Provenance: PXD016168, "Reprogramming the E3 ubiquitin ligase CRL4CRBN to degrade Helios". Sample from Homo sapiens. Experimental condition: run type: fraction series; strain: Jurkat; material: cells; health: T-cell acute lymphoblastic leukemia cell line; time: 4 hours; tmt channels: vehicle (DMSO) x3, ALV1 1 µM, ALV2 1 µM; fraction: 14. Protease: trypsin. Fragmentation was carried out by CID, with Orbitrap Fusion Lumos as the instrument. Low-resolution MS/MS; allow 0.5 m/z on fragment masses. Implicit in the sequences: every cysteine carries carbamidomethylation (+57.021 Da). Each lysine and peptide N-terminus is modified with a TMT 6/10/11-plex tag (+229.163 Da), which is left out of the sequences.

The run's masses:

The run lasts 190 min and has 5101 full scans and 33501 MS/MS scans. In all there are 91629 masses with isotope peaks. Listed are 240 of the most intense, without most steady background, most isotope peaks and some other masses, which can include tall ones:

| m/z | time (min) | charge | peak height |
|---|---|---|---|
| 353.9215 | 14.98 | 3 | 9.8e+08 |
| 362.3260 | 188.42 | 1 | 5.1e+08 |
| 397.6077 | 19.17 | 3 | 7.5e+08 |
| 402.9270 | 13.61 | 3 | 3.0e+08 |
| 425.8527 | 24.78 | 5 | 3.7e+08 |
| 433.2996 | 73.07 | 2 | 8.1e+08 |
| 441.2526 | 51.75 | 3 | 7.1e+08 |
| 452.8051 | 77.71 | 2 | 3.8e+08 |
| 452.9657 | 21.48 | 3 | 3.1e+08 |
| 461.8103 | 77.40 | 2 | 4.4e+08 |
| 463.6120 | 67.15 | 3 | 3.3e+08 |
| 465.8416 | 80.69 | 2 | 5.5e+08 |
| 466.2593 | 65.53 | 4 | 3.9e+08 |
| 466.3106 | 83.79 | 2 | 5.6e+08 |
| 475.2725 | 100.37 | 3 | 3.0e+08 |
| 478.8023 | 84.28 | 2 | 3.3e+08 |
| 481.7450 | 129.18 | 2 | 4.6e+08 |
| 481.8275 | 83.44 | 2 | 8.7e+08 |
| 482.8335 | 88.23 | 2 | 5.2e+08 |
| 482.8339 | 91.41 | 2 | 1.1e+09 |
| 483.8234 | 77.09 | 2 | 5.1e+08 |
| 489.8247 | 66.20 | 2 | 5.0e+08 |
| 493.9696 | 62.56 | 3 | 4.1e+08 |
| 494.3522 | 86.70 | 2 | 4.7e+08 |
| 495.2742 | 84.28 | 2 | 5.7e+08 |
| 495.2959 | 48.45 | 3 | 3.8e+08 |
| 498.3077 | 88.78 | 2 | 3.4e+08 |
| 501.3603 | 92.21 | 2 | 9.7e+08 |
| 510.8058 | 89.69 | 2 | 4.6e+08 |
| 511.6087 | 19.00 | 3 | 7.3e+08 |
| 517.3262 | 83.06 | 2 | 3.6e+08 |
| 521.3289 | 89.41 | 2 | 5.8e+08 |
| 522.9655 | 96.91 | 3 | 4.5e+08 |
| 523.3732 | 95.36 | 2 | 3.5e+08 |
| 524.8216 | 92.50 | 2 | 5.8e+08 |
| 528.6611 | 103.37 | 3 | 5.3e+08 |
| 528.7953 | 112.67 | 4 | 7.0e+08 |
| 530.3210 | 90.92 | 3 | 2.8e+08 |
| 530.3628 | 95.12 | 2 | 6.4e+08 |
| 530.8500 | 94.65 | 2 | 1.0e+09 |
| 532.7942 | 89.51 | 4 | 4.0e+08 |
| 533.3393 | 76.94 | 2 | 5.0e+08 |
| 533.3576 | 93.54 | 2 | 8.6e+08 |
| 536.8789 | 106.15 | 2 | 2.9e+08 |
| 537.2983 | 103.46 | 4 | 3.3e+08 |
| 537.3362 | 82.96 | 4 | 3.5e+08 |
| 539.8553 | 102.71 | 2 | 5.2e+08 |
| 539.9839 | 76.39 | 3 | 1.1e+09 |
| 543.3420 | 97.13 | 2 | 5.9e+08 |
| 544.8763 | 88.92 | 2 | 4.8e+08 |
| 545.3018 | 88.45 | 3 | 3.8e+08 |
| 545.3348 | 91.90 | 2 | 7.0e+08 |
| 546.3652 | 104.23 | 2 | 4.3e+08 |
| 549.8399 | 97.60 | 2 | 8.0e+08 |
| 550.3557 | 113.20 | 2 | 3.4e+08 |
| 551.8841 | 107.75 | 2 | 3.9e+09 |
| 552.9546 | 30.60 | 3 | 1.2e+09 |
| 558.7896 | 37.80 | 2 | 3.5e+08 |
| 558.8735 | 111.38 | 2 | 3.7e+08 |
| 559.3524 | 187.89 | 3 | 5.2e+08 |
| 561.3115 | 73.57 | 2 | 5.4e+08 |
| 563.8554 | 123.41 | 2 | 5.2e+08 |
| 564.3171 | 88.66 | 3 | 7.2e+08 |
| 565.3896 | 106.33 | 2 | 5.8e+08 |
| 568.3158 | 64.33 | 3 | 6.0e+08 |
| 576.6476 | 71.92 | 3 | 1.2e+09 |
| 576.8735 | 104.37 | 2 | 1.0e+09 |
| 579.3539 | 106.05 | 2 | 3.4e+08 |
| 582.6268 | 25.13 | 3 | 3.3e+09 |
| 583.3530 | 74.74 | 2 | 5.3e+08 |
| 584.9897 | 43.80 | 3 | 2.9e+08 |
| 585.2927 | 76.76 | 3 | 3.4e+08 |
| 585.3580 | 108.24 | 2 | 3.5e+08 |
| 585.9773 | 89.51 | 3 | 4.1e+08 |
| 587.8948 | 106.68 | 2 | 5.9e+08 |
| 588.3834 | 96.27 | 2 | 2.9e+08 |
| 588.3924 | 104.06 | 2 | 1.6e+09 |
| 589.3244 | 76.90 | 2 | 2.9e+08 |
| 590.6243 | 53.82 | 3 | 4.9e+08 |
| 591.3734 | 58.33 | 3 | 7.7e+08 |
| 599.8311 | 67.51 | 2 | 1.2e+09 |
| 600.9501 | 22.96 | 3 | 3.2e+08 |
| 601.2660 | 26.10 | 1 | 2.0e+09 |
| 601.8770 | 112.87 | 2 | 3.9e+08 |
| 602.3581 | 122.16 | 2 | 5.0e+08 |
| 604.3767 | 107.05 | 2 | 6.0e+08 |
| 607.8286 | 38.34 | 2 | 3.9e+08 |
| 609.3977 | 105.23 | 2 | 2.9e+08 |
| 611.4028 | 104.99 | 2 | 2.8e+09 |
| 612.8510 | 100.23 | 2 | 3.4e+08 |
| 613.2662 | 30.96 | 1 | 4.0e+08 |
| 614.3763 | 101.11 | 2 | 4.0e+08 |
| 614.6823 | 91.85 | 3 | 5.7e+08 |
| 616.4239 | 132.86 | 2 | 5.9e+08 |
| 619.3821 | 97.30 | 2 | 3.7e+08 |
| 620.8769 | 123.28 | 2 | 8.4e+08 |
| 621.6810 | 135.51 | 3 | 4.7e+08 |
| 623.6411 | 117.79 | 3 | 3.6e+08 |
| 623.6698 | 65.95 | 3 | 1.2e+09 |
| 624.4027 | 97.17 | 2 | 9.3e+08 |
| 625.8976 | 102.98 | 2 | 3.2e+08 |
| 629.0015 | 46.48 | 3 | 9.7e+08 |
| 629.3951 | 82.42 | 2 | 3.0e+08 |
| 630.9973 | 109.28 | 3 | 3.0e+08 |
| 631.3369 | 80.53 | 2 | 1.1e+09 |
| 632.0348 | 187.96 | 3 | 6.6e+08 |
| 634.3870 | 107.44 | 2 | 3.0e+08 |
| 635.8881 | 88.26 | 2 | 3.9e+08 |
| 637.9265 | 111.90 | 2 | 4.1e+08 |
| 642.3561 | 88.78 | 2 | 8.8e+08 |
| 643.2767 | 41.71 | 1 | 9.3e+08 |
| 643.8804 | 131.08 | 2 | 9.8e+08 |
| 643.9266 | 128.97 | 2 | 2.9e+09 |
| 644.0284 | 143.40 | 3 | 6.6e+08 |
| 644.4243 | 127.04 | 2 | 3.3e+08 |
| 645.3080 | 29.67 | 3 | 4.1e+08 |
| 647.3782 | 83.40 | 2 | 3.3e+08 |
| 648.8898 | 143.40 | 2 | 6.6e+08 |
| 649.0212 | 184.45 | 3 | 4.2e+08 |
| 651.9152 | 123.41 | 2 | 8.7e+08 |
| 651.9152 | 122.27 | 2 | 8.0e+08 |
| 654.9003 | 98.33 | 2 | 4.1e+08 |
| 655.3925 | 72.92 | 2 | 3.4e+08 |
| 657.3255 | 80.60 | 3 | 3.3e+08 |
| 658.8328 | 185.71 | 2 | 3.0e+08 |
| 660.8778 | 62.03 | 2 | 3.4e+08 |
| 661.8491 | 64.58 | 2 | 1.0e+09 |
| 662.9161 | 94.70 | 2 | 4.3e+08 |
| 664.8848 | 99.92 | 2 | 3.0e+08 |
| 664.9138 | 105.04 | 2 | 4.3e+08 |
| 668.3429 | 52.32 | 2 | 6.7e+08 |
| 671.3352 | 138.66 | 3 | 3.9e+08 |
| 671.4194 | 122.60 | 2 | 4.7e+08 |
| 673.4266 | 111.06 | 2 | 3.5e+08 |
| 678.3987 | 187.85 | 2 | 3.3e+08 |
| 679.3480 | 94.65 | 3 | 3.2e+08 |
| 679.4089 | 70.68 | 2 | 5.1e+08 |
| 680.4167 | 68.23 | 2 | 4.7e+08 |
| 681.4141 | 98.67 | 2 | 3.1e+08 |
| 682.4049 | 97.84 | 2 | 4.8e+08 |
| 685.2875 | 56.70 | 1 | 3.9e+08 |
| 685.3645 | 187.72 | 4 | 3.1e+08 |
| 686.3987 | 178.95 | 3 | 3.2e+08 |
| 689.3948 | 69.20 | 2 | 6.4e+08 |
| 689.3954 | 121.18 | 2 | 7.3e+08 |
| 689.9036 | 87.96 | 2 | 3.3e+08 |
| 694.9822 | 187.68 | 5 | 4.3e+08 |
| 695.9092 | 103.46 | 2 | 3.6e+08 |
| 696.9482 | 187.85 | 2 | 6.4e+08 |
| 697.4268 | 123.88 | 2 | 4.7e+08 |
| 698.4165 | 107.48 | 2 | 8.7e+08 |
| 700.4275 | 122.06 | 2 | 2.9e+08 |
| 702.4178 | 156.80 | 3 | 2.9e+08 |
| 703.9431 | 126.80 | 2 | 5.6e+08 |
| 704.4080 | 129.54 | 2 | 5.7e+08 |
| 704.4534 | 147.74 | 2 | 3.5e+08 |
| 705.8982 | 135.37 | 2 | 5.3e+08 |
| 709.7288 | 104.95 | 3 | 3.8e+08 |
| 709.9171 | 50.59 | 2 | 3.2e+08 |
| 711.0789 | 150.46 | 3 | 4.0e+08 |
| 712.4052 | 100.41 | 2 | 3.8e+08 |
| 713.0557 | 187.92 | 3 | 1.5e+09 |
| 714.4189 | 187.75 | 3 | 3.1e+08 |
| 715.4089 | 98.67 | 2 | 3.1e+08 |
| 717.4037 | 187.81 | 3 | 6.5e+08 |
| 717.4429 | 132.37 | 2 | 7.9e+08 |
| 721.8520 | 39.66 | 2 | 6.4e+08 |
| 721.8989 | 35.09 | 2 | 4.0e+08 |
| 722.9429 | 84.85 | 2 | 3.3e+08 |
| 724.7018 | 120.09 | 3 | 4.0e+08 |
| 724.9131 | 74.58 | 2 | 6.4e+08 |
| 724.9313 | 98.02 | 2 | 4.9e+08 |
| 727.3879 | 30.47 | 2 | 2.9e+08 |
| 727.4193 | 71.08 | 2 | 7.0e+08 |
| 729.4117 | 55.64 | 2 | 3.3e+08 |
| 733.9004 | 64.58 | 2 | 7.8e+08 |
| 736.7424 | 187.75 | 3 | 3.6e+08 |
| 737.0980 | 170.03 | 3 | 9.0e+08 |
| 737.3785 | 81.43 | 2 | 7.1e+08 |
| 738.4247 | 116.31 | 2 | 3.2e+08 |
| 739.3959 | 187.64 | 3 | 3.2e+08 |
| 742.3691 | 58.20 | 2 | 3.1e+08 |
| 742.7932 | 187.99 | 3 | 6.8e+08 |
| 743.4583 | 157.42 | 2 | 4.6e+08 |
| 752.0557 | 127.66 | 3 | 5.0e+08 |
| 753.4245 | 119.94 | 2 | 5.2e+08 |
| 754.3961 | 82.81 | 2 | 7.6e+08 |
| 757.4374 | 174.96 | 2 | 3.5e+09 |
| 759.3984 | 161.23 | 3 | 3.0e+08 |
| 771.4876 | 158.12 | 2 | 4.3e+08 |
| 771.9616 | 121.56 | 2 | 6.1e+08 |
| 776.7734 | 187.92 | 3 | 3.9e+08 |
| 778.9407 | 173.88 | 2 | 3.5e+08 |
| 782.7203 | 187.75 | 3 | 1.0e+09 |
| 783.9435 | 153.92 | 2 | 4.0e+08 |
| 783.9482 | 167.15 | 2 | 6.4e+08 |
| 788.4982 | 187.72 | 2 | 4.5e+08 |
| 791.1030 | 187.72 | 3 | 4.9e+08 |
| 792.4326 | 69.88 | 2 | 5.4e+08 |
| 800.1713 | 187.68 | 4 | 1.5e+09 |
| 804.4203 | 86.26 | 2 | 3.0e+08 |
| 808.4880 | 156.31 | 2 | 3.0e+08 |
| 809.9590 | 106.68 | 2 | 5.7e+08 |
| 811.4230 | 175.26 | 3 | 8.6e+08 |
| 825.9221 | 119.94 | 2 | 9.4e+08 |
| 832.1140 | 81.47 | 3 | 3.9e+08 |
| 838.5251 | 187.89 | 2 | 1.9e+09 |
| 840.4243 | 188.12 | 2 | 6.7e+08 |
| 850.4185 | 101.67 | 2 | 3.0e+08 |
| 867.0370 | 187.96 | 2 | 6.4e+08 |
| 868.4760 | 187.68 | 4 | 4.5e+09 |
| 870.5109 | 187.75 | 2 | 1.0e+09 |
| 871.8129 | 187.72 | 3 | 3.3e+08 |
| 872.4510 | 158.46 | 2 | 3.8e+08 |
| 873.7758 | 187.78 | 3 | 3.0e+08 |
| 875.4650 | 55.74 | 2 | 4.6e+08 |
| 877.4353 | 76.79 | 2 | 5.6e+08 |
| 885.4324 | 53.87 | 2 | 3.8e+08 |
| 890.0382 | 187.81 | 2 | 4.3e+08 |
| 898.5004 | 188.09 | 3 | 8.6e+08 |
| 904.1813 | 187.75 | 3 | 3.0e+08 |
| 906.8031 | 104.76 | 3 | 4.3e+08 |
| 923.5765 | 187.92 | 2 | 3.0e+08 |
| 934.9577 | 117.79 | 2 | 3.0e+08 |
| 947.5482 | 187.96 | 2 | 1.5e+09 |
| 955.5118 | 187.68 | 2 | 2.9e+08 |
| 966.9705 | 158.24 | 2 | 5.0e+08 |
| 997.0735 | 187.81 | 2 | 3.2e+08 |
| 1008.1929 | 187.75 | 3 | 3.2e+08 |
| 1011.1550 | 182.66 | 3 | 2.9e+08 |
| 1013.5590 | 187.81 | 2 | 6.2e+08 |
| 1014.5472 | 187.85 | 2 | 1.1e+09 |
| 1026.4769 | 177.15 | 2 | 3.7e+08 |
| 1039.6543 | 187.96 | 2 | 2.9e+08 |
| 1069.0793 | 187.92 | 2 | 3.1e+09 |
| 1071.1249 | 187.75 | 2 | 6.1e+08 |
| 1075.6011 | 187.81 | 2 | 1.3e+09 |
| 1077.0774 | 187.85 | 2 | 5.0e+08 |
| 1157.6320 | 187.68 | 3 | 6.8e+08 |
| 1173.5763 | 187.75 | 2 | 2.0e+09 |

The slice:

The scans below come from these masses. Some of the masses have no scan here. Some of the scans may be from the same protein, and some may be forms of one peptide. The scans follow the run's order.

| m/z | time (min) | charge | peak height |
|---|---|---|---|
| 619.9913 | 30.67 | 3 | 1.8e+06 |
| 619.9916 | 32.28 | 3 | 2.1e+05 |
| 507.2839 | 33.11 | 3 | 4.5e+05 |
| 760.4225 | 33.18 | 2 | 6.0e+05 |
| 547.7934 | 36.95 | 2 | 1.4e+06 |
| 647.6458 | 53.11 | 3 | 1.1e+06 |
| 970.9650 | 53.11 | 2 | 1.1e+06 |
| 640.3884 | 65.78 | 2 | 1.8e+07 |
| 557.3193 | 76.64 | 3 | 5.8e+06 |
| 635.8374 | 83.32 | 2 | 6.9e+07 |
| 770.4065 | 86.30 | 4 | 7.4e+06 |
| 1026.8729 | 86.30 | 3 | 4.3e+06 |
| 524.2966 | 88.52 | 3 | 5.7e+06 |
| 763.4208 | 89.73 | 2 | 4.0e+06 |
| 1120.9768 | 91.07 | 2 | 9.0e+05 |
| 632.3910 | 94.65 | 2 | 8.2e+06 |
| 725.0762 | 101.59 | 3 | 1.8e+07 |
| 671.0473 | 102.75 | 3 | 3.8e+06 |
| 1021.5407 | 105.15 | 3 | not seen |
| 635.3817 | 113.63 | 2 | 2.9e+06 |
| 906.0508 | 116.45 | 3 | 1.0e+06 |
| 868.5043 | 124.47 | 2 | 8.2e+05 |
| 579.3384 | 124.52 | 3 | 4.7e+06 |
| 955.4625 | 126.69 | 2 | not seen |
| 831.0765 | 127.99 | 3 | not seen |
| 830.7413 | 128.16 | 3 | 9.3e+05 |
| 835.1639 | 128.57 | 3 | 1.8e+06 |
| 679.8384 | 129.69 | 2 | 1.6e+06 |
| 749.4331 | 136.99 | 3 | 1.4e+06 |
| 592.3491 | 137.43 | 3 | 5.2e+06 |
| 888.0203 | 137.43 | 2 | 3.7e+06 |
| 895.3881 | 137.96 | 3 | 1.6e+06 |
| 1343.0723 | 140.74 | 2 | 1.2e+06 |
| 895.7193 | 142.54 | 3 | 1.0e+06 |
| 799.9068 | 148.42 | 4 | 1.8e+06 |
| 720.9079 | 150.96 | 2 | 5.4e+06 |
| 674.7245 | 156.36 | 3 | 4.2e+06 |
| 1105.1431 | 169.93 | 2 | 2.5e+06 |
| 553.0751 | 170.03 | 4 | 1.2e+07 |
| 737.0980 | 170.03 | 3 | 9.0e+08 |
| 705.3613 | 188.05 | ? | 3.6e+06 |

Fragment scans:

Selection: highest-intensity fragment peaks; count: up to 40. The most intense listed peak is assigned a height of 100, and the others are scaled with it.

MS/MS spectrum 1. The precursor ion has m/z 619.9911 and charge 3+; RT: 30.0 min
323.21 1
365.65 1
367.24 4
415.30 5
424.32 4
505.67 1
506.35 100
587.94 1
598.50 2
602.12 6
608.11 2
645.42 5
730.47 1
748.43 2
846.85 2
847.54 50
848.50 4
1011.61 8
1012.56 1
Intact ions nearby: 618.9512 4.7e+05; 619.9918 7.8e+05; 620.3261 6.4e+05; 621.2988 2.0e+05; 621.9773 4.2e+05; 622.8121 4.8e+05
Putative IDs:
  SSENTVPPGDPGDK, 0.60
  anything else, 0.40
From: Synergin gamma (SYNRG, Q9UMZ2), if the peptide is right
Annotated peaks: 506.35 is y8^2, 847.54 is b6, 1011.61 is y8, 645.42 is y4, 848.50 is b6 13C, 424.32 is b6^2, 748.43 is b5, 1012.56 is y8 13C

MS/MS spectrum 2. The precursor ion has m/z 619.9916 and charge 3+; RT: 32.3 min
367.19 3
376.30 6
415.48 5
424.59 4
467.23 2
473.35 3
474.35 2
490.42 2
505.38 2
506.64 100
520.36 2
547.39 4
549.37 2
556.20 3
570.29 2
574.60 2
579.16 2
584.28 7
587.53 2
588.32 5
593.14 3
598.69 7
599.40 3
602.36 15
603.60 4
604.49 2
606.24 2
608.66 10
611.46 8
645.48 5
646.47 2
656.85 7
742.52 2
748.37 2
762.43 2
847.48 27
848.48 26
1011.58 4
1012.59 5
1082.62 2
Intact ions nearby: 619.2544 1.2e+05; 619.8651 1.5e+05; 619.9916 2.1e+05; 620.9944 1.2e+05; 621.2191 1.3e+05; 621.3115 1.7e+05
Putative IDs:
  SSENTVPPGDPGDK, 0.90
From: Synergin gamma (SYNRG, Q9UMZ2)
Annotated peaks: 506.64 is y8^2, 847.48 is b6, 645.48 is y4, 1011.58 is y8, 505.38 is a3, 646.47 is y4 13C, 748.37 is b5

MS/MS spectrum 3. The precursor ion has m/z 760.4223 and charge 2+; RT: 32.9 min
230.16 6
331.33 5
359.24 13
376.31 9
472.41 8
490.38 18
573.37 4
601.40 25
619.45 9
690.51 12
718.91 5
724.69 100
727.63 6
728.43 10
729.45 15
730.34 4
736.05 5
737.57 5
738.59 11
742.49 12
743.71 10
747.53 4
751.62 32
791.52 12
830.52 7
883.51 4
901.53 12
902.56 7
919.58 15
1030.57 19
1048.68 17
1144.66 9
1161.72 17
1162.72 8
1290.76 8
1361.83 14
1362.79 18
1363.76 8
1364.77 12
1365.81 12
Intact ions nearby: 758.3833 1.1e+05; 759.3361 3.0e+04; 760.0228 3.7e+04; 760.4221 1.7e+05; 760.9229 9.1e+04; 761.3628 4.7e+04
Putative IDs:
  ELEQTAENK, 0.99
From: Synergin gamma (SYNRG, Q9UMZ2)
Annotated peaks: 751.62 is p-18^2, 601.40 is b3, 1030.57 is b7, 490.38 is y2, 1048.68 is y7, 1161.72 is y8, 919.58 is y6, 729.45 is b4, 359.24 is b1, 901.53 is b6, 690.51 is y4, 791.52 is y5, 376.31 is y1, 619.45 is y3, 1144.66 is b8, 1162.72 is y8 13C, 830.52 is b5, 331.33 is a1, 573.37 is a3, 883.51 is b6-18, 730.34 is b4 13C

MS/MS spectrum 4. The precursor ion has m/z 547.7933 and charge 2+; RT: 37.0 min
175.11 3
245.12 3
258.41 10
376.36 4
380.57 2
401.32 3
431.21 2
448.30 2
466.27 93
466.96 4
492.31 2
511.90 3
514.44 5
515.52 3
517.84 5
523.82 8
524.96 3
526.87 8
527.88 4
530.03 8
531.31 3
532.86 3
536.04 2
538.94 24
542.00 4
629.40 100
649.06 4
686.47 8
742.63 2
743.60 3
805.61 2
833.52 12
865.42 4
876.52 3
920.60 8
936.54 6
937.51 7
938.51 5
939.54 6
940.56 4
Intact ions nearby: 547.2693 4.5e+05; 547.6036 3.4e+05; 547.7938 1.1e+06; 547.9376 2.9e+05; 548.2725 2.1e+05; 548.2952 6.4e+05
Putative IDs:
  GNLDGFSR, 0.99
From: Synergin gamma (SYNRG, Q9UMZ2)
Annotated peaks: 629.40 is b4, 466.27 is y4, 538.94 is p-18^2, 833.52 is b6, 920.60 is b7, 686.47 is b5, 514.44 is b3, 245.12 is y2-17, 175.11 is y1, 401.32 is b2, 448.30 is y4-18

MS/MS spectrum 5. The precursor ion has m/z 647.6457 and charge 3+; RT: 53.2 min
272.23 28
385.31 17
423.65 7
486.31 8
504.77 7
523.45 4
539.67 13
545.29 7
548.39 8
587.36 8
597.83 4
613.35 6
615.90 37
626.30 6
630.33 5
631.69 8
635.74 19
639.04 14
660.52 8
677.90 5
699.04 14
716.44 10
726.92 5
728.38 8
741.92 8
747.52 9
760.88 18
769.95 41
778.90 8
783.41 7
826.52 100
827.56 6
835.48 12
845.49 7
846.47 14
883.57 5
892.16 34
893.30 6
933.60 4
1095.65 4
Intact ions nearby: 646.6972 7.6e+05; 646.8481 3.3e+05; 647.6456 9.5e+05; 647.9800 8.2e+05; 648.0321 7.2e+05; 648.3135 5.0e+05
Putative IDs:
  CQGDGVSYEETTIPR, 0.99
From: Twinkle mtDNA helicase (TWNK, Q96RR1)
Annotated peaks: 826.52 is b13-18^2, 769.95 is b12-18^2, 272.23 is y2, 385.31 is y3, 846.47 is b6, 835.48 is b13^2, 716.44 is y6, 747.52 is b5, 587.36 is y5, 728.38 is b11^2, 778.90 is b12^2, 486.31 is y4, 548.39 is y9^2, 845.49 is y7, 504.77 is y8^2, 613.35 is b9^2, 626.30 is y11^2, 677.90 is b10^2, 933.60 is b7, 1095.65 is y9, 597.83 is y10^2

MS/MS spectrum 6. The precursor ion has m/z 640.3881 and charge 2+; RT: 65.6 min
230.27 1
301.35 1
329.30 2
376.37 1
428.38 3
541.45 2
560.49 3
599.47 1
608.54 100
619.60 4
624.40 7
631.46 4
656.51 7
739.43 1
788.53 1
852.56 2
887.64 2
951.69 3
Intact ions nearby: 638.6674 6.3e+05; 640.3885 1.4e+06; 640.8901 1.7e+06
Putative IDs:
  VVLDTM[+15.9949]K, 0.99
From: KRR1 small subunit processome component homolog (KRR1, Q13601)
Annotated peaks: 656.51 is b4, 624.40 is y3, 631.46 is p-18^2, 951.69 is y6, 428.38 is b2, 329.30 is b1, 541.45 is b3, 301.35 is a1, 376.37 is y1

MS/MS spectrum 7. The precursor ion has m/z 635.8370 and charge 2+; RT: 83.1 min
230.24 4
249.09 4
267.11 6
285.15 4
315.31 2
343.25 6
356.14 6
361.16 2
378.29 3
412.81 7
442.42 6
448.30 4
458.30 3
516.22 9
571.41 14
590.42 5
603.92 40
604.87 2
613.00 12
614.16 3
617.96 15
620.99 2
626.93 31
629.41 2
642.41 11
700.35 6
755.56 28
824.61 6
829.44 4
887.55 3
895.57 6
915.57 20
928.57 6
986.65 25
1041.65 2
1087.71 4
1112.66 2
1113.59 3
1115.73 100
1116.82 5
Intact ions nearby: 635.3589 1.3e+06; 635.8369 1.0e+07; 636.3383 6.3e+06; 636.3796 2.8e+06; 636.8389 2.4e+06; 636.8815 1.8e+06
Putative IDs:
  LVEALCAEH, 0.99
From: Small ribosomal subunit protein eS12 (RPS12, P25398)
Annotated peaks: 1115.73 is b8, 626.93 is p-18^2, 755.56 is b5, 986.65 is b7, 915.57 is b6, 571.41 is b3, 642.41 is b4, 516.22 is y4, 700.35 is y6, 356.14 is y3, 343.25 is b1, 928.57 is y8, 442.42 is b2, 267.11 is y2-18, 1116.82 is b8 13C, 285.15 is y2, 1087.71 is a8, 829.44 is y7, 887.55 is a6, 629.41 is y5, 315.31 is a1

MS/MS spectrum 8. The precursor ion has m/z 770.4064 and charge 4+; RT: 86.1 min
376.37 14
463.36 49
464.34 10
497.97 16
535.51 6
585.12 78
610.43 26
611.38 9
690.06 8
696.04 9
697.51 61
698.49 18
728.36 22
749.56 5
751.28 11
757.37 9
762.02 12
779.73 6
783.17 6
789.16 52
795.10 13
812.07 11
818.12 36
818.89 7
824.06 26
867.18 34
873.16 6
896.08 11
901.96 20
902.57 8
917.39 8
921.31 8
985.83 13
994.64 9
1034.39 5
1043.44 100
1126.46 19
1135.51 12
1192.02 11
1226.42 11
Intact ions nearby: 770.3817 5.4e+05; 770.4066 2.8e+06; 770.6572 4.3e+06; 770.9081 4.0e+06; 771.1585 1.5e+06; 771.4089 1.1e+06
Putative IDs:
  QKPQEVPQENGM[+15.9949]EDPSISFSK, 0.99
From: Nucleolar protein 56 (NOP56, O00567)
Annotated peaks: 1043.44 is b14^2, 585.12 is b6^2, 463.36 is y2, 610.43 is y3, 497.97 is y7^2, 376.37 is y1, 985.83 is b13^2, 762.02 is b9^2, 1135.51 is b16^2, 1192.02 is b17^2, 464.34 is y2 13C, 994.64 is y7, 611.38 is y3 13C, 921.31 is b12^2, 535.51 is b5^2

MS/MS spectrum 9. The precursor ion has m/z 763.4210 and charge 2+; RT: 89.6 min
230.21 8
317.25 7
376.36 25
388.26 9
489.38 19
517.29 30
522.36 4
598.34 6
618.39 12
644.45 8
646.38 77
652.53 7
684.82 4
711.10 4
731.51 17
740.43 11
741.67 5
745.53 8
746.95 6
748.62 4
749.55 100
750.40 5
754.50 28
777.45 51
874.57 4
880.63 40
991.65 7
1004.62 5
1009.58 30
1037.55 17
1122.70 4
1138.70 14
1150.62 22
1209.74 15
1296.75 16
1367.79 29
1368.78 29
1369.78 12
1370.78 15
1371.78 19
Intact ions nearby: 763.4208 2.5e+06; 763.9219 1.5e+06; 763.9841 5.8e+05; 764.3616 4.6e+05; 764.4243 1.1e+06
Putative IDs:
  SAEEMPYLK, 0.99
From: 6-phosphofructo-2-kinase/fructose-2,6-bisphosphatase 3 (PFKFB3, Q16875)
Annotated peaks: 749.55 is y4, 646.38 is b4, 777.45 is b5, 880.63 is y5, 517.29 is b3, 1009.58 is y6, 754.50 is p-18^2, 376.36 is y1, 1150.62 is b8, 489.38 is y2 or a3, 731.51 is y4-18, 1037.55 is b7, 1209.74 is y8, 1138.70 is y7, 618.39 is a4, 388.26 is b2, 317.25 is b1, 991.65 is y6-18, 652.53 is y3, 750.40 is y4 13C, 874.57 is b6, 1122.70 is a8

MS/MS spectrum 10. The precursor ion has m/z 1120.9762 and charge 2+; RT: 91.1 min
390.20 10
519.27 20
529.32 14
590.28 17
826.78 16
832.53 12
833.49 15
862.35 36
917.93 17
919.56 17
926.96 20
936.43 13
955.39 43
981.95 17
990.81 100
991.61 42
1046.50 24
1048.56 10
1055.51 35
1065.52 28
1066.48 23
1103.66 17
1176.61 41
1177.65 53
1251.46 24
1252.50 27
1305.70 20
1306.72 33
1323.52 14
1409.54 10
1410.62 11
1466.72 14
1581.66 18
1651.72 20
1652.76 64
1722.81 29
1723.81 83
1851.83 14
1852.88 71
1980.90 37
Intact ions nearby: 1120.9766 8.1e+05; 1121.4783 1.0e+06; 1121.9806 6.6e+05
Putative IDs:
  LWTSDSAGEECDAAEGAEN, 0.99
From: 14-3-3 protein theta (YWHAQ, P27348)
Annotated peaks: 1176.61 is b9, 1722.81 is b14, 1065.52 is y10, 1251.46 is y12, 1066.48 is y10 13C, 1651.72 is b13, 1305.70 is b10, 519.27 is y5, 919.56 is b6, 590.28 is y6, 1851.83 is b15, 529.32 is b2, 936.43 is y9, 832.53 is b5, 1410.62 is y14 13C, 1409.54 is y14, 390.20 is y4

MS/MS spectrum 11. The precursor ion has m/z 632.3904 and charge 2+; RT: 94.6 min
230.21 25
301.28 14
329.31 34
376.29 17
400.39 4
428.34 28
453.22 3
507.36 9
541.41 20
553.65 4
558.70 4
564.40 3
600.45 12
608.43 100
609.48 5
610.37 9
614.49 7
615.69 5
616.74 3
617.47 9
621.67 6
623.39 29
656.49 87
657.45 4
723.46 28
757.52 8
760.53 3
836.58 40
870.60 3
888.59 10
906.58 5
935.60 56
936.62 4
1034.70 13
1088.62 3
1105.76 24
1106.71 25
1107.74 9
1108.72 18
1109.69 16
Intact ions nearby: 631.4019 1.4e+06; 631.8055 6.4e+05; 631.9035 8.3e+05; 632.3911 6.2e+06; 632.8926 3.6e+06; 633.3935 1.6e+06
Compared with scan 6, this peptide measures about 16.00 Da lighter. Shared peaks include scan 6's b1, b2, b3, b4 and y1. Shifted by that mass: scan 6's y3 to 608.43, y6 to 935.60.
Putative IDs:
  VVLDTMK, 0.99
From: KRR1 small subunit processome component homolog (KRR1, Q13601)
Annotated peaks: 608.43 is y3, 656.49 is b4, 935.60 is y6, 836.58 is y5, 329.31 is b1, 623.39 is p-18^2, 428.34 is b2, 723.46 is y4, 541.41 is b3, 376.29 is y1, 301.28 is a1, 888.59 is b6, 507.36 is y2, 757.52 is b5, 609.48 is y3 13C, 936.62 is y6 13C, 657.45 is b4 13C, 400.39 is a2, 870.60 is b6-18

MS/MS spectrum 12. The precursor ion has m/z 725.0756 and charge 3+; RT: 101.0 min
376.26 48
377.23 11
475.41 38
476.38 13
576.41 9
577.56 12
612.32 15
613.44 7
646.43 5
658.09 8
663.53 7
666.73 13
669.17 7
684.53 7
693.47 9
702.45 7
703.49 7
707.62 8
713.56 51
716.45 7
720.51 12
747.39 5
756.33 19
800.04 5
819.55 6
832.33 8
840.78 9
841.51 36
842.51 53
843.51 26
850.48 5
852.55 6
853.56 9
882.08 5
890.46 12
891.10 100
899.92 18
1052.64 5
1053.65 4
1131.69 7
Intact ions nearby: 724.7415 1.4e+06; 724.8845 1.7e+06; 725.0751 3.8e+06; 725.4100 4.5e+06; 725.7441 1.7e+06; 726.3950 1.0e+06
Putative IDs:
  EEASPVPLTSNVGSTVK, 0.99
From: Synergin gamma (SYNRG, Q9UMZ2)
Annotated peaks: 842.51 is b6, 376.26 is y1, 475.41 is y2, 756.33 is b13^2 or y13-17^2, 666.73 is y11^2, 476.38 is y2 13C, 577.56 is b9^2, 890.46 is b16-18^2, 720.51 is y5, 377.23 is y1 13C, 576.41 is y3, 663.53 is y4, 703.49 is y5-17, 702.45 is y5-18, 819.55 is y6, 1052.64 is b8, 646.43 is b4, 1053.65 is b8 13C

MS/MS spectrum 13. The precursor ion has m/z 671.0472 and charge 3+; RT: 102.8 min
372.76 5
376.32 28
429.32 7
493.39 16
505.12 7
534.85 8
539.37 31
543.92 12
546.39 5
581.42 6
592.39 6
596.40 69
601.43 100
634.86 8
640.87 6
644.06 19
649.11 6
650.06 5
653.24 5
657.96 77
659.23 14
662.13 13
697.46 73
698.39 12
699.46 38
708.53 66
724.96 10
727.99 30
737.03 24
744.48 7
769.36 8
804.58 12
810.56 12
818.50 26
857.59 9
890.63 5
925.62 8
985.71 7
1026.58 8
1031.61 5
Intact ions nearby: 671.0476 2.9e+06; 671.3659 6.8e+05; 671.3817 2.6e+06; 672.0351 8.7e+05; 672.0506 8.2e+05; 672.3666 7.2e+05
Putative IDs:
  THIYIQTDITGYK, 0.99
From: Conserved oligomeric Golgi complex subunit 3 (COG3, Q96JB2)
Annotated peaks: 601.43 is b8^2, 657.96 is b9^2, 697.46 is y4, 596.40 is y3, 708.53 is b10^2, 699.46 is b10-18^2, 539.37 is y2, 727.99 is b11-18^2, 376.32 is y1, 818.50 is b12^2, 737.03 is b11^2, 493.39 is b6^2, 698.39 is y4 13C, 810.56 is y5, 543.92 is b7^2, 857.59 is b5, 925.62 is y6, 634.86 is y9^2, 1026.58 is y7, 534.85 is b7-18^2, 744.48 is b4, 429.32 is b5^2, 985.71 is b6, 581.42 is b3, 592.39 is b8-18^2, 372.76 is b4^2

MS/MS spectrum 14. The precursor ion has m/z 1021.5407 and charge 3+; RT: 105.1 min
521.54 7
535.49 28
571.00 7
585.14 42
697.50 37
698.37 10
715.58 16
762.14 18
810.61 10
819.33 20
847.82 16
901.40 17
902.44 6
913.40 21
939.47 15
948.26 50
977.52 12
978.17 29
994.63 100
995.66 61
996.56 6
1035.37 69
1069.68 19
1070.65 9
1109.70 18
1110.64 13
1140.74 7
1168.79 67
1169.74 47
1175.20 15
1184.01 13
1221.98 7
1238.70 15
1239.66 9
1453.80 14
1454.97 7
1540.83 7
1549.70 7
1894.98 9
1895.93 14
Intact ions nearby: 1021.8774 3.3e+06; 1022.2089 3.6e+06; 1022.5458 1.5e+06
Against scan 8, this peptide measures about 16.00 Da lighter. Shared peaks include that scan's b5^2, b6^2 and y7. Moved by the same mass, divided by the ion's charge: that scan's b12^2 to 913.40, b13^2 to 977.52, b14^2 to 1035.37, b17^2 to 1184.01.
Putative IDs:
  QKPQEVPQENGMEDPSISFSK, 0.99
From: Nucleolar protein 56 (NOP56, O00567)
Annotated peaks: 994.63 is y7, 1035.37 is b14^2, 1168.79 is b6, 995.66 is y7 13C, 948.26 is y15^2, 1169.74 is b6 13C, 585.14 is b6^2, 697.50 is y4, 535.49 is b5^2, 913.40 is b12^2, 819.33 is b10^2, 1069.68 is b5, 1109.70 is y8, 762.14 is b9^2 or y12-18^2, 715.58 is b2, 847.82 is b11^2, 1238.70 is y9, 1110.64 is y8 13C, 1184.01 is b17^2, 977.52 is b13^2, 698.37 is y4 13C, 810.61 is y5, 1070.65 is b5 13C, 1894.98 is y15, 1239.66 is y9 13C, 1540.83 is y12, 1140.74 is a6

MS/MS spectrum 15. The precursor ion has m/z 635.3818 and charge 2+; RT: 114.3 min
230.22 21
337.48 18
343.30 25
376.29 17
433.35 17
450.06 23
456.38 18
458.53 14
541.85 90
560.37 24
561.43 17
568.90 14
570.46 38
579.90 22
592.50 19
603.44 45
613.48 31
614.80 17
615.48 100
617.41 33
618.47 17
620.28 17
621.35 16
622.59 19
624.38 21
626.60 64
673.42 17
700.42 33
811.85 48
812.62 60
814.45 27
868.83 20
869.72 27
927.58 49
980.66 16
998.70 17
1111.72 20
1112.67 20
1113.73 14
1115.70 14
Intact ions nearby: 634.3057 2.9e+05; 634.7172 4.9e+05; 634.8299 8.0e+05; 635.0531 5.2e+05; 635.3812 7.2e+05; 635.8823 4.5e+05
Putative IDs:
  ILNPMTVPR, 0.99
From: Conserved oligomeric Golgi complex subunit 3 (COG3, Q96JB2)
Annotated peaks: 626.60 is p-18^2, 927.58 is y8, 603.44 is y5, 570.46 is b3, 700.42 is y6, 814.45 is y7, 343.30 is b1, 456.38 is b2, 998.70 is b7, 980.66 is b7-18

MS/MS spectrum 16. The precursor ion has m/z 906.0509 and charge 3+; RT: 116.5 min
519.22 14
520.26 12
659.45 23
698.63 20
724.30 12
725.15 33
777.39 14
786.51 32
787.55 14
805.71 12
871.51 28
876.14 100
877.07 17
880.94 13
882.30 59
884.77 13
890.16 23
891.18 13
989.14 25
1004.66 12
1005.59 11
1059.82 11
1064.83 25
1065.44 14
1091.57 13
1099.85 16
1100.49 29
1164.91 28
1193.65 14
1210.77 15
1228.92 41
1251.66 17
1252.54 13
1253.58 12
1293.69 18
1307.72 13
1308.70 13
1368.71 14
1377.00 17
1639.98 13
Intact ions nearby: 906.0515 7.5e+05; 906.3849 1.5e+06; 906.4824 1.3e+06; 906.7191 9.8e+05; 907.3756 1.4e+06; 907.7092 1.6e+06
Putative IDs:
  DNLTLW[+31.9898]TSDSAGEECDAAEGAEN, 0.40
  anything else, 0.60
From: 14-3-3 protein theta (YWHAQ, P27348), if the peptide is right
Annotated peaks: 882.30 is b14-18^2, 786.51 is b5, 1251.66 is y12, 1099.85 is b18^2, 519.22 is y5, 1065.44 is y10, 787.55 is b5 13C, 1307.72 is b9, 1252.54 is y12 13C, 1004.66 is b6, 724.30 is b11-18^2

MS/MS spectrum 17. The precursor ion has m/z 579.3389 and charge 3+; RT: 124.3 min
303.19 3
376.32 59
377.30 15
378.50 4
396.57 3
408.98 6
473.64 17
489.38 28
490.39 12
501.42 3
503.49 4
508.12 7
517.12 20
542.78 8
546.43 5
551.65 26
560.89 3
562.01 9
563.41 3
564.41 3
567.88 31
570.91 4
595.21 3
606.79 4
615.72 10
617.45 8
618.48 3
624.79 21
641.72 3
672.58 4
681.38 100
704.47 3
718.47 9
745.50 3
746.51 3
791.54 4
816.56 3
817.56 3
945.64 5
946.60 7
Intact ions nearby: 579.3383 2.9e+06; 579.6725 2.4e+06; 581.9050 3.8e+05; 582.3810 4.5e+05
Putative IDs:
  ALSPFAESSQLK, 0.99
From: Twinkle mtDNA helicase (TWNK, Q96RR1)
Annotated peaks: 376.32 is y1, 489.38 is y2, 624.79 is b10^2, 517.12 is b8^2, 473.64 is b7^2, 377.30 is y1 13C, 490.39 is y2 13C, 718.47 is y11^2, 617.45 is y3, 945.64 is b7, 791.54 is y5, 745.50 is b5, 816.56 is b6, 704.47 is y4, 501.42 is b3

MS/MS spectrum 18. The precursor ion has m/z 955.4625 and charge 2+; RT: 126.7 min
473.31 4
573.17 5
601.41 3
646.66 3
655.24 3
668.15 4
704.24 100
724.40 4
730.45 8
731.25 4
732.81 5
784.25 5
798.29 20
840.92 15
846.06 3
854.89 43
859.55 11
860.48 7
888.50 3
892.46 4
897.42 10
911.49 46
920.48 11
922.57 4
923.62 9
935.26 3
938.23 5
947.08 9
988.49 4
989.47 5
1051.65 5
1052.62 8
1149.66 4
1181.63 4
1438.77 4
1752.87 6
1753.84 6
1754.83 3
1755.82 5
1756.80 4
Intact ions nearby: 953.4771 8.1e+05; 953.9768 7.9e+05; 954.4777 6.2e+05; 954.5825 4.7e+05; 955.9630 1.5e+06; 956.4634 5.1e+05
Putative IDs:
  GGEQEEERFDGMLLA, 0.99
From: Nuclear migration protein nudC (NUDC, Q9Y266)
Annotated peaks: 704.24 is b10^2, 854.89 is b13^2, 798.29 is b12^2, 859.55 is b6, 730.45 is b5, 860.48 is b6 13C, 1051.65 is y9, 784.25 is y13^2, 731.25 is b5 13C, 473.31 is b3, 988.49 is b7, 922.57 is y8

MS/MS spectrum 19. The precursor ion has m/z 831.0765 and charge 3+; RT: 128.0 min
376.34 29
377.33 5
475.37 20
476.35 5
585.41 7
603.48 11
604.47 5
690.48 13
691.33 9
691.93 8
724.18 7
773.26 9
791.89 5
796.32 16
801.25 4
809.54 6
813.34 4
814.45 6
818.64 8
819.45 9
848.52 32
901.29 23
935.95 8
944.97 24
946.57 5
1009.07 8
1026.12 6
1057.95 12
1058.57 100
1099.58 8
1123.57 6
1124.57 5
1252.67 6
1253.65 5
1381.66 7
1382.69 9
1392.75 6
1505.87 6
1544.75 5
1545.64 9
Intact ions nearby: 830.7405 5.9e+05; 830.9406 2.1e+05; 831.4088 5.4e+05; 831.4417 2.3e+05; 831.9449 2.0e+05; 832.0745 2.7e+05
Putative IDs:
  ELLCCSMEEYQQSQVK as its M+1 isotope, 0.99
From: Single-strand DNA endonuclease ASTE1 (ASTE1, Q2TB18)
Annotated peaks: 376.34 is y1, 901.29 is b12^2, 475.37 is y2, 690.48 is y4, 603.48 is y3, 773.26 is b10^2, 818.64 is y5, 1381.66 is b9, 1252.67 is b8, 1123.57 is b7, 377.33 is y1 13C, 476.35 is y2 13C, 1544.75 is b10, 604.47 is y3 13C, 946.57 is y6, 1124.57 is b7 13C, 1253.65 is b8 13C

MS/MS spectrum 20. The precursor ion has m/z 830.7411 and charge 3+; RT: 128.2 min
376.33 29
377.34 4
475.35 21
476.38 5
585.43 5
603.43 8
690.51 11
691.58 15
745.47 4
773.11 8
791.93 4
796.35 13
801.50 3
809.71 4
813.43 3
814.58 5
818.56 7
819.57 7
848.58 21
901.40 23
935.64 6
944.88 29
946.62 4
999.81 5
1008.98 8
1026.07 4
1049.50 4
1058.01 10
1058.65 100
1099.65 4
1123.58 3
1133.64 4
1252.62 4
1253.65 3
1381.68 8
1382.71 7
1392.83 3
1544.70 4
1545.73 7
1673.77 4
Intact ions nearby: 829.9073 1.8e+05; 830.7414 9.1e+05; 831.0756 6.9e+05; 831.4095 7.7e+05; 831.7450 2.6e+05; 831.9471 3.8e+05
Putative IDs:
  ELLCCSMEEYQQSQVK, 0.99
From: Single-strand DNA endonuclease ASTE1 (ASTE1, Q2TB18)
Annotated peaks: 376.33 is y1, 475.35 is y2, 691.58 is b9^2, 690.51 is y4, 1381.68 is b9, 603.43 is y3, 773.11 is b10^2, 1382.71 is b9 13C, 818.56 is y5, 935.64 is b13-18^2, 476.38 is y2 13C, 1544.70 is b10, 377.34 is y1 13C, 745.47 is b4, 1252.62 is b8, 946.62 is y6, 1123.58 is b7, 1253.65 is b8 13C, 801.50 is y5-17

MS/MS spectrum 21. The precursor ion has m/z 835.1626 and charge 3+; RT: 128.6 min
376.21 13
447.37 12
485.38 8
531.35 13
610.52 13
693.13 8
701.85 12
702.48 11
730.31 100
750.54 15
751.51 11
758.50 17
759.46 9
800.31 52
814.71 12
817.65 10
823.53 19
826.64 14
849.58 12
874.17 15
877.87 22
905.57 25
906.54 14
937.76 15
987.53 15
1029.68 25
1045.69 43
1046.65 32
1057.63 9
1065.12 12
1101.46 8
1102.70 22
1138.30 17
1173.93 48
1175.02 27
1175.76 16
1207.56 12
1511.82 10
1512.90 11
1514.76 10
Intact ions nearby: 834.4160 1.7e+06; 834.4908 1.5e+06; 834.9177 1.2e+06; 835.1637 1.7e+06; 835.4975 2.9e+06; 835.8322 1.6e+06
Putative IDs:
  ATEVQFPVKPVVSSEAK, 0.99
From: Serine/threonine-protein kinase tousled-like 1 (TLK1, Q9UKI8)
Annotated peaks: 730.31 is b9^2, 800.31 is y11^2, 1045.69 is y8, 1046.65 is y8 13C, 905.57 is b6, 877.87 is b12^2, 758.50 is b5, 937.76 is y13^2, 987.53 is y14^2, 750.54 is y5, 906.54 is b6 13C, 376.21 is y1 or y5^2, 531.35 is b3, 447.37 is y2, 701.85 is y15^3 or y9^2, 849.58 is y6, 759.46 is b5 13C, 693.13 is y9-18^2

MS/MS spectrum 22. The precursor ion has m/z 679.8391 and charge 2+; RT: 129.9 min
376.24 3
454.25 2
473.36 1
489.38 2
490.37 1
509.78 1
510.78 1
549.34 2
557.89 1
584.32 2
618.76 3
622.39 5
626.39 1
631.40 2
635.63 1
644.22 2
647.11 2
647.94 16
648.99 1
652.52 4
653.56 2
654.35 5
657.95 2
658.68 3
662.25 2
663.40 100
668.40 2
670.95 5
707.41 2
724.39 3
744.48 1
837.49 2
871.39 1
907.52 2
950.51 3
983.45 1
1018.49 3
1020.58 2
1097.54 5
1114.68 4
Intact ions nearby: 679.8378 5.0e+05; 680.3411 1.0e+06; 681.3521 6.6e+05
Putative IDs:
  M[+15.9949]QSDM[+15.9949]EK, 0.90
From: Zinc finger protein RFP (TRIM27, P14373)
Annotated peaks: 670.95 is p-18^2, 652.52 is y3, 376.24 is y1, 653.56 is y3 13C

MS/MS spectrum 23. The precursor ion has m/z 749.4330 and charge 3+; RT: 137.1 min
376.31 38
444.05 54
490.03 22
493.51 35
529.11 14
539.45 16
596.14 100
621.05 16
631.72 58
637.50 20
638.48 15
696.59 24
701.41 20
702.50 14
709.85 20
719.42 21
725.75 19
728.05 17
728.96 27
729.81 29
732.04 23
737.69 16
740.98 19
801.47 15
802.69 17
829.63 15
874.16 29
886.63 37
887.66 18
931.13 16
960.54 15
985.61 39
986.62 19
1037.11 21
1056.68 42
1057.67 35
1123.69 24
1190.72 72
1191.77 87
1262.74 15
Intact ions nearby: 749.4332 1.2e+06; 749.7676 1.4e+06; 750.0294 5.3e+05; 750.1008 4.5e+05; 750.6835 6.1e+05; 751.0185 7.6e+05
Putative IDs:
  ALSSIQGVAPDGANVHLIVR, 0.90
From: Fanconi anemia core complex-associated protein 100 (FAAP100, Q0VG06)
Annotated peaks: 596.14 is y11^2, 1190.72 is y11, 631.72 is y12^2, 444.05 is b7^2, 1056.68 is b9, 985.61 is b8, 886.63 is b7, 1057.67 is b9 13C, 493.51 is b8^2, 874.16 is b16^2, 490.03 is y9^2, 719.42 is y6-17, 701.41 is b5, 709.85 is y14^2, 637.50 is y5, 986.62 is b8 13C, 887.66 is b7 13C, 960.54 is y9-18, 829.63 is b6, 529.11 is b9^2

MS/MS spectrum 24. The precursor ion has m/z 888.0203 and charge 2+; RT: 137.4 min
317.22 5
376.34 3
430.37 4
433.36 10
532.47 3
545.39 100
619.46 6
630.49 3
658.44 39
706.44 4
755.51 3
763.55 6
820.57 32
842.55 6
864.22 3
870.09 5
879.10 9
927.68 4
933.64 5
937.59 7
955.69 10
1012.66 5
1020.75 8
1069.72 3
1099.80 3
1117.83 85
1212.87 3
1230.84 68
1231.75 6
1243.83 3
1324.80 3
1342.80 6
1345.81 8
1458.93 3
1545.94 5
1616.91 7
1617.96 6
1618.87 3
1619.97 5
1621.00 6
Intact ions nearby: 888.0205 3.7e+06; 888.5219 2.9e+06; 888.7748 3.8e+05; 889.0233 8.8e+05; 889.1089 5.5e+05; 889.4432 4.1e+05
Putative IDs:
  SLDLPSIGGSSVGK, 0.99
From: Synergin gamma (SYNRG, Q9UMZ2)
Annotated peaks: 545.39 is b3, 1117.83 is y10, 1230.84 is y11, 658.44 is b4, 820.57 is y7, 955.69 is b7, 433.36 is y2, 879.10 is p-18^2, 1020.75 is y9, 1345.81 is y12, 937.59 is b7-18, 1342.80 is b12, 1231.75 is y11 13C, 619.46 is y4, 842.55 is b6, 763.55 is y6, 933.64 is y8, 317.22 is b1, 1012.66 is b8, 430.37 is b2, 927.68 is a7, 706.44 is y5, 1458.93 is y13, 1243.83 is b11, 755.51 is b5, 1212.87 is y11-18, 1069.72 is b9, 376.34 is y1, 1324.80 is b12-18, 1099.80 is y10-18, 532.47 is y3, 630.49 is a4

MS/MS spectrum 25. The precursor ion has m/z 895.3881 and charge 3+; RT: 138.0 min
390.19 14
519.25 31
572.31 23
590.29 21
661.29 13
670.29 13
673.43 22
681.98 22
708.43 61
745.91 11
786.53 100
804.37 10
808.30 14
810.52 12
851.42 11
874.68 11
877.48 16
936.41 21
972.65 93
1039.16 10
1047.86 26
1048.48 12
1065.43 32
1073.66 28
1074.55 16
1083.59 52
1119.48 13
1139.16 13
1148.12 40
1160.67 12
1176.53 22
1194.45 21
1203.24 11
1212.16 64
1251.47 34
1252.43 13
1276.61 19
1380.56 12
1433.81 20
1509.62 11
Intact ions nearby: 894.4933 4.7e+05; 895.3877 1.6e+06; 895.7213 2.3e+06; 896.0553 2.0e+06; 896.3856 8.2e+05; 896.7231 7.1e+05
Against scan 10, the neutral mass is about 443.20 Da heavier. Recurring here: that scan's y4, y5, y6, y9, y10 and y12. Shifted by that mass: that scan's b2 to 972.65 (b6 here).
Putative IDs:
  DNLTLWTSDSAGEECDAAEGAEN, 0.99
From: 14-3-3 protein theta (YWHAQ, P27348)
Annotated peaks: 786.53 is b5, 972.65 is b6, 1212.16 is b21^2, 708.43 is b11-18^2, 1083.59 is b18^2, 1148.12 is b19^2, 1251.47 is y12, 1065.43 is y10, 519.25 is y5, 1073.66 is b7, 572.31 is b3 or y6-18, 673.43 is b4, 681.98 is b10^2, 1176.53 is b20^2, 1194.45 is y11, 936.41 is y9, 590.29 is y6, 1433.81 is b11, 1276.61 is b22^2, 1074.55 is b7 13C, 390.19 is y4, 1139.16 is b19-18^2, 661.29 is y7, 1252.43 is y12 13C, 810.52 is b13^2, 1160.67 is b8, 745.91 is b12^2, 1203.24 is b21-18^2, 1039.16 is b17-18^2

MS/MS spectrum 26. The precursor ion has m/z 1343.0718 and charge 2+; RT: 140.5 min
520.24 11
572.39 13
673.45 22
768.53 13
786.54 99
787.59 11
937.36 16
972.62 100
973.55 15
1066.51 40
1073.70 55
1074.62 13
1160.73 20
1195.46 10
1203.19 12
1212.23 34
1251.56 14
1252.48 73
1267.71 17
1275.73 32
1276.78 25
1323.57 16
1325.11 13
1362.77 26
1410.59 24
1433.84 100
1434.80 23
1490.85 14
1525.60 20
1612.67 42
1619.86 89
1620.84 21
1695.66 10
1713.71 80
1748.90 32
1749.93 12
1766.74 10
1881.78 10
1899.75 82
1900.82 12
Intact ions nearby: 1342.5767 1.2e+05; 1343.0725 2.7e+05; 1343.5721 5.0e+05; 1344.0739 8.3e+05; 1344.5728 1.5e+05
Compared with scan 25, the neutral mass is about 0.99 Da heavier. Shared peaks include that scan's b4, b5, b6, b7, b8 and b11.
Putative IDs:
  DNLTLWTSDSAGEECDAAEGAEN[+0.9840], 0.80
  anything else, 0.20
From: 14-3-3 protein theta (YWHAQ, P27348), if the peptide is right
Annotated peaks: 1433.84 is b11, 972.62 is b6, 786.54 is b5, 1619.86 is b13, 1899.75 is y18, 1713.71 is y17, 1252.48 is y12, 1073.70 is b7, 1612.67 is y16, 1066.51 is y10, 1748.90 is b14, 1275.73 is b9, 1362.77 is b10, 1276.78 is b9 13C, 1410.59 is y14, 1434.80 is b11 13C, 673.45 is b4, 1620.84 is b13 13C, 1525.60 is y15, 1160.73 is b8, 1323.57 is y13, 937.36 is y9, 973.55 is b6 13C, 1490.85 is b12, 1074.62 is b7 13C, 572.39 is b3, 768.53 is b5-18, 1749.93 is b14 13C, 1900.82 is y18 13C, 520.24 is y5, 787.59 is b5 13C, 1881.78 is y18-18, 1695.66 is y17-18, 1195.46 is y11

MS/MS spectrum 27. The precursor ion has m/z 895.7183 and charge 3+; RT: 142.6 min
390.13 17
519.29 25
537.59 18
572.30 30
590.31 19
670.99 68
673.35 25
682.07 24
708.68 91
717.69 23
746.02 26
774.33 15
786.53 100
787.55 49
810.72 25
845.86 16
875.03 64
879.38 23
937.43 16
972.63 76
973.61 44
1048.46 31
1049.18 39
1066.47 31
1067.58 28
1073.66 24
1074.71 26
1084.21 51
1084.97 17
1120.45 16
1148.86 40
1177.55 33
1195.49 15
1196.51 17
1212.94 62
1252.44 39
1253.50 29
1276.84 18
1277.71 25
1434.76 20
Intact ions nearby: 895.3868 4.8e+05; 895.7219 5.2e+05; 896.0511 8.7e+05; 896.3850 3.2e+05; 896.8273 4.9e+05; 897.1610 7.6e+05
Putative IDs: unknown

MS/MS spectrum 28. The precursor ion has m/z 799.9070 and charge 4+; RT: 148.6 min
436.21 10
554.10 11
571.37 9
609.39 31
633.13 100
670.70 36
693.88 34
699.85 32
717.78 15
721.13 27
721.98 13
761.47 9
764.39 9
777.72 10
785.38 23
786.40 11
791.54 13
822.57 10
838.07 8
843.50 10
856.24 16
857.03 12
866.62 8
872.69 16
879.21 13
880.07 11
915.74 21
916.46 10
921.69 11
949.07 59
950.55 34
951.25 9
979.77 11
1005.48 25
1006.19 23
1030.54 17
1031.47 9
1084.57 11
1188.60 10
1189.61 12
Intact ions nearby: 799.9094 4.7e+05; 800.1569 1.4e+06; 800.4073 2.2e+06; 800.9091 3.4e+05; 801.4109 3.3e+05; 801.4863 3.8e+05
Putative IDs:
  NHALLEAAGPSHVAINAISANMDSFSSSR, 0.90
From: A-kinase anchor protein 10, mitochondrial (AKAP10, O43572)
Annotated peaks: 633.13 is b17^3, 670.70 is b18^3 or y6, 950.55 is b26^3, 699.85 is b19^3, 609.39 is b16^3, 1005.48 is b18^2, 785.38 is y7, 1030.54 is y9, 856.24 is b15^2, 786.40 is y7 13C, 554.10 is b9^2, 1084.57 is y10-17 or b20^2, 843.50 is b23^3, 436.21 is y4, 916.46 is y8, 1188.60 is y11, 761.47 is b5-17 or b21^3, 571.37 is b15^3, 764.39 is y23^3 or b13^2, 1031.47 is y9 13C

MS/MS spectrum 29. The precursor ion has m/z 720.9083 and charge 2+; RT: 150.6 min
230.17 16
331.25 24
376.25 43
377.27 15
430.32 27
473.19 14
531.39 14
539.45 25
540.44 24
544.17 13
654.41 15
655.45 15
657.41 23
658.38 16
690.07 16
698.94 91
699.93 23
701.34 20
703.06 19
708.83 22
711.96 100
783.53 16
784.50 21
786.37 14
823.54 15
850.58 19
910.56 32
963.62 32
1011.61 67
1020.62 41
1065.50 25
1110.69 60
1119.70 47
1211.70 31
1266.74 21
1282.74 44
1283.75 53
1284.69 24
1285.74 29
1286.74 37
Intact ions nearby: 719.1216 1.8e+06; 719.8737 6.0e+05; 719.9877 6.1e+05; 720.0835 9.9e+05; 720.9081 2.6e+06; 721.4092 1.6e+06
Putative IDs:
  TVTSTMLGVFR, 0.99
From: GTP cyclohydrolase 1 (GCH1, P30793)
Annotated peaks: 711.96 is p-18^2, 1011.61 is y9, 1110.69 is y10, 1119.70 is b9, 1020.62 is b8, 910.56 is y8, 963.62 is b7, 430.32 is b2, 331.25 is b1, 1266.74 is b10, 850.58 is b6, 823.54 is y7, 531.39 is b3

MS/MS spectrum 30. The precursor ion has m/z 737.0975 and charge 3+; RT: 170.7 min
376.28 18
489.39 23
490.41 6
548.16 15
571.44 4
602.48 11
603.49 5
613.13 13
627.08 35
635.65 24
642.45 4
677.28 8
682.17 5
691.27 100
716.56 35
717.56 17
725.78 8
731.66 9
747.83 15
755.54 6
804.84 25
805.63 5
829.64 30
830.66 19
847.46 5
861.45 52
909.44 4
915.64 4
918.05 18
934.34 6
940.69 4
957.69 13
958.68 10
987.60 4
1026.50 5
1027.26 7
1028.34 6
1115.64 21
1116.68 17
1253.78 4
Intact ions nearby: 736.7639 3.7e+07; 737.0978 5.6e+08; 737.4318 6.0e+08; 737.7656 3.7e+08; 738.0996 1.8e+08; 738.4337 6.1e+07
Relative to scan 7, this peptide measures about 938.61 Da heavier. Shared peaks include that scan's b3, b4, b5, b6 and b8.
Putative IDs:
  LVEALCAEHQINLIK, 0.99
From: Small ribosomal subunit protein eS12 (RPS12, P25398)
Annotated peaks: 691.27 is b10^2, 861.45 is b13^2, 627.08 is b9^2, 716.56 is y4, 829.64 is y5, 804.84 is b12^2, 489.39 is y2, 1115.64 is b8, 830.66 is y5 13C, 376.28 is y1, 1116.68 is b8 13C, 717.56 is y4 13C, 747.83 is b11^2, 548.16 is y7^2, 957.69 is y6, 602.48 is y3, 755.54 is b5, 490.41 is y2 13C, 934.34 is y14^2, 642.45 is b4, 940.69 is y6-17, 915.64 is b6, 571.44 is b3

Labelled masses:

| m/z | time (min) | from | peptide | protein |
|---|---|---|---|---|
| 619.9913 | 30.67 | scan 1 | SSENTVPPGDPGDK (uncertain) | SYNRG, if the peptide is right |
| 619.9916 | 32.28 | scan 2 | SSENTVPPGDPGDK | SYNRG |
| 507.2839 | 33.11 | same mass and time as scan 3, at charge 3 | ELEQTAENK | SYNRG |
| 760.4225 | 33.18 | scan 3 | ELEQTAENK | SYNRG |
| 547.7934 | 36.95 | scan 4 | GNLDGFSR | SYNRG |
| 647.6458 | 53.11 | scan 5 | CQGDGVSYEETTIPR | TWNK |
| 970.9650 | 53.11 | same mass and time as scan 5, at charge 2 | CQGDGVSYEETTIPR | TWNK |
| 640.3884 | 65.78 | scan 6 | VVLDTM[+15.9949]K | KRR1 |
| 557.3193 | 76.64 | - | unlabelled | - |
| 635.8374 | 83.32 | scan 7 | LVEALCAEH | RPS12 |
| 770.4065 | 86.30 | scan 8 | QKPQEVPQENGM[+15.9949]EDPSISFSK | NOP56 |
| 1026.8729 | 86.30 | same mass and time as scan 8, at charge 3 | QKPQEVPQENGM[+15.9949]EDPSISFSK | NOP56 |
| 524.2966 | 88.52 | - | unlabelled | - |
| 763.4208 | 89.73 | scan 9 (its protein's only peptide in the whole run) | SAEEMPYLK | PFKFB3 (rests on one peptide) |
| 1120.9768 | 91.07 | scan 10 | LWTSDSAGEECDAAEGAEN | YWHAQ |
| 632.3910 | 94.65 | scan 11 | VVLDTMK | KRR1 |
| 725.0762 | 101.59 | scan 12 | EEASPVPLTSNVGSTVK | SYNRG |
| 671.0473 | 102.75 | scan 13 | THIYIQTDITGYK | COG3 |
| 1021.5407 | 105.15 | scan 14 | QKPQEVPQENGMEDPSISFSK | NOP56 |
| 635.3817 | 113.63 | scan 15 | ILNPMTVPR | COG3 |
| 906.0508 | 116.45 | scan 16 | DNLTLW[+31.9898]TSDSAGEECDAAEGAEN (only a guess) | YWHAQ, if the peptide is right |
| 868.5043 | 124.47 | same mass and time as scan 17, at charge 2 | ALSPFAESSQLK | TWNK |
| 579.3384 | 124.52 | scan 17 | ALSPFAESSQLK | TWNK |
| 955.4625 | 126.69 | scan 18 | GGEQEEERFDGMLLA | NUDC |
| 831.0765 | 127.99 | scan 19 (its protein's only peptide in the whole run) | ELLCCSMEEYQQSQVK as its M+1 isotope | ASTE1 (rests on one peptide) |
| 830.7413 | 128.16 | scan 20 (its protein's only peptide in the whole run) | ELLCCSMEEYQQSQVK | ASTE1 (rests on one peptide) |
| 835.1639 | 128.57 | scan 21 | ATEVQFPVKPVVSSEAK | TLK1 |
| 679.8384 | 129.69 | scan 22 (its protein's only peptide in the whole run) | M[+15.9949]QSDM[+15.9949]EK | TRIM27 (rests on one peptide) |
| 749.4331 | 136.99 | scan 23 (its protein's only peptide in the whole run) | ALSSIQGVAPDGANVHLIVR | FAAP100 (rests on one peptide) |
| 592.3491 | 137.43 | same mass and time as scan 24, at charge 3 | SLDLPSIGGSSVGK | SYNRG |
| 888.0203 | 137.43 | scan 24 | SLDLPSIGGSSVGK | SYNRG |
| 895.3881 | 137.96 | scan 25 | DNLTLWTSDSAGEECDAAEGAEN | YWHAQ |
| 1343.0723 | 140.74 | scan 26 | DNLTLWTSDSAGEECDAAEGAEN[+0.9840] (uncertain) | YWHAQ, if the peptide is right |
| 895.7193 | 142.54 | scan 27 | unlabelled | - |
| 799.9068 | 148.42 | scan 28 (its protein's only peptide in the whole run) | NHALLEAAGPSHVAINAISANMDSFSSSR | AKAP10 (rests on one peptide) |
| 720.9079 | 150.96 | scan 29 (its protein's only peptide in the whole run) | TVTSTMLGVFR | GCH1 (rests on one peptide) |
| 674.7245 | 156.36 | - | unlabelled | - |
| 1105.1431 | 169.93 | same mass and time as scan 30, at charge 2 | LVEALCAEHQINLIK | RPS12 |
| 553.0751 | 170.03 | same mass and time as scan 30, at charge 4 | LVEALCAEHQINLIK | RPS12 |
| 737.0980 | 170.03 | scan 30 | LVEALCAEHQINLIK | RPS12 |
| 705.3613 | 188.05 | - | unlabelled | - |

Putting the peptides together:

- Scans 2, 3, 4, 12 and 24: 5 peptides of Synergin gamma (SYNRG, Q9UMZ2). These scans cover residues 174-181, 525-538, 544-552, 717-733 and 812-825 of its 1314 residues. Scan 1 may belong here too.
- Scans 5 and 17: 2 peptides of Twinkle mtDNA helicase (TWNK, Q96RR1). These scans cover residues 80-91 and 226-240 of its 684 residues.
- Scans 7 and 30: 2 peptides of Small ribosomal subunit protein eS12 (RPS12, P25398). These scans cover residues 64-78 of its 132 residues.
- Scans 10 and 25: 2 peptides of 14-3-3 protein theta (YWHAQ, P27348). These scans cover residues 223-245 of its 245 residues. Scans 16 and 26 may belong here too.
- Scans 13 and 15: 2 peptides of Conserved oligomeric Golgi complex subunit 3 (COG3, Q96JB2). These scans cover residues 468-480 and 649-657 of its 828 residues.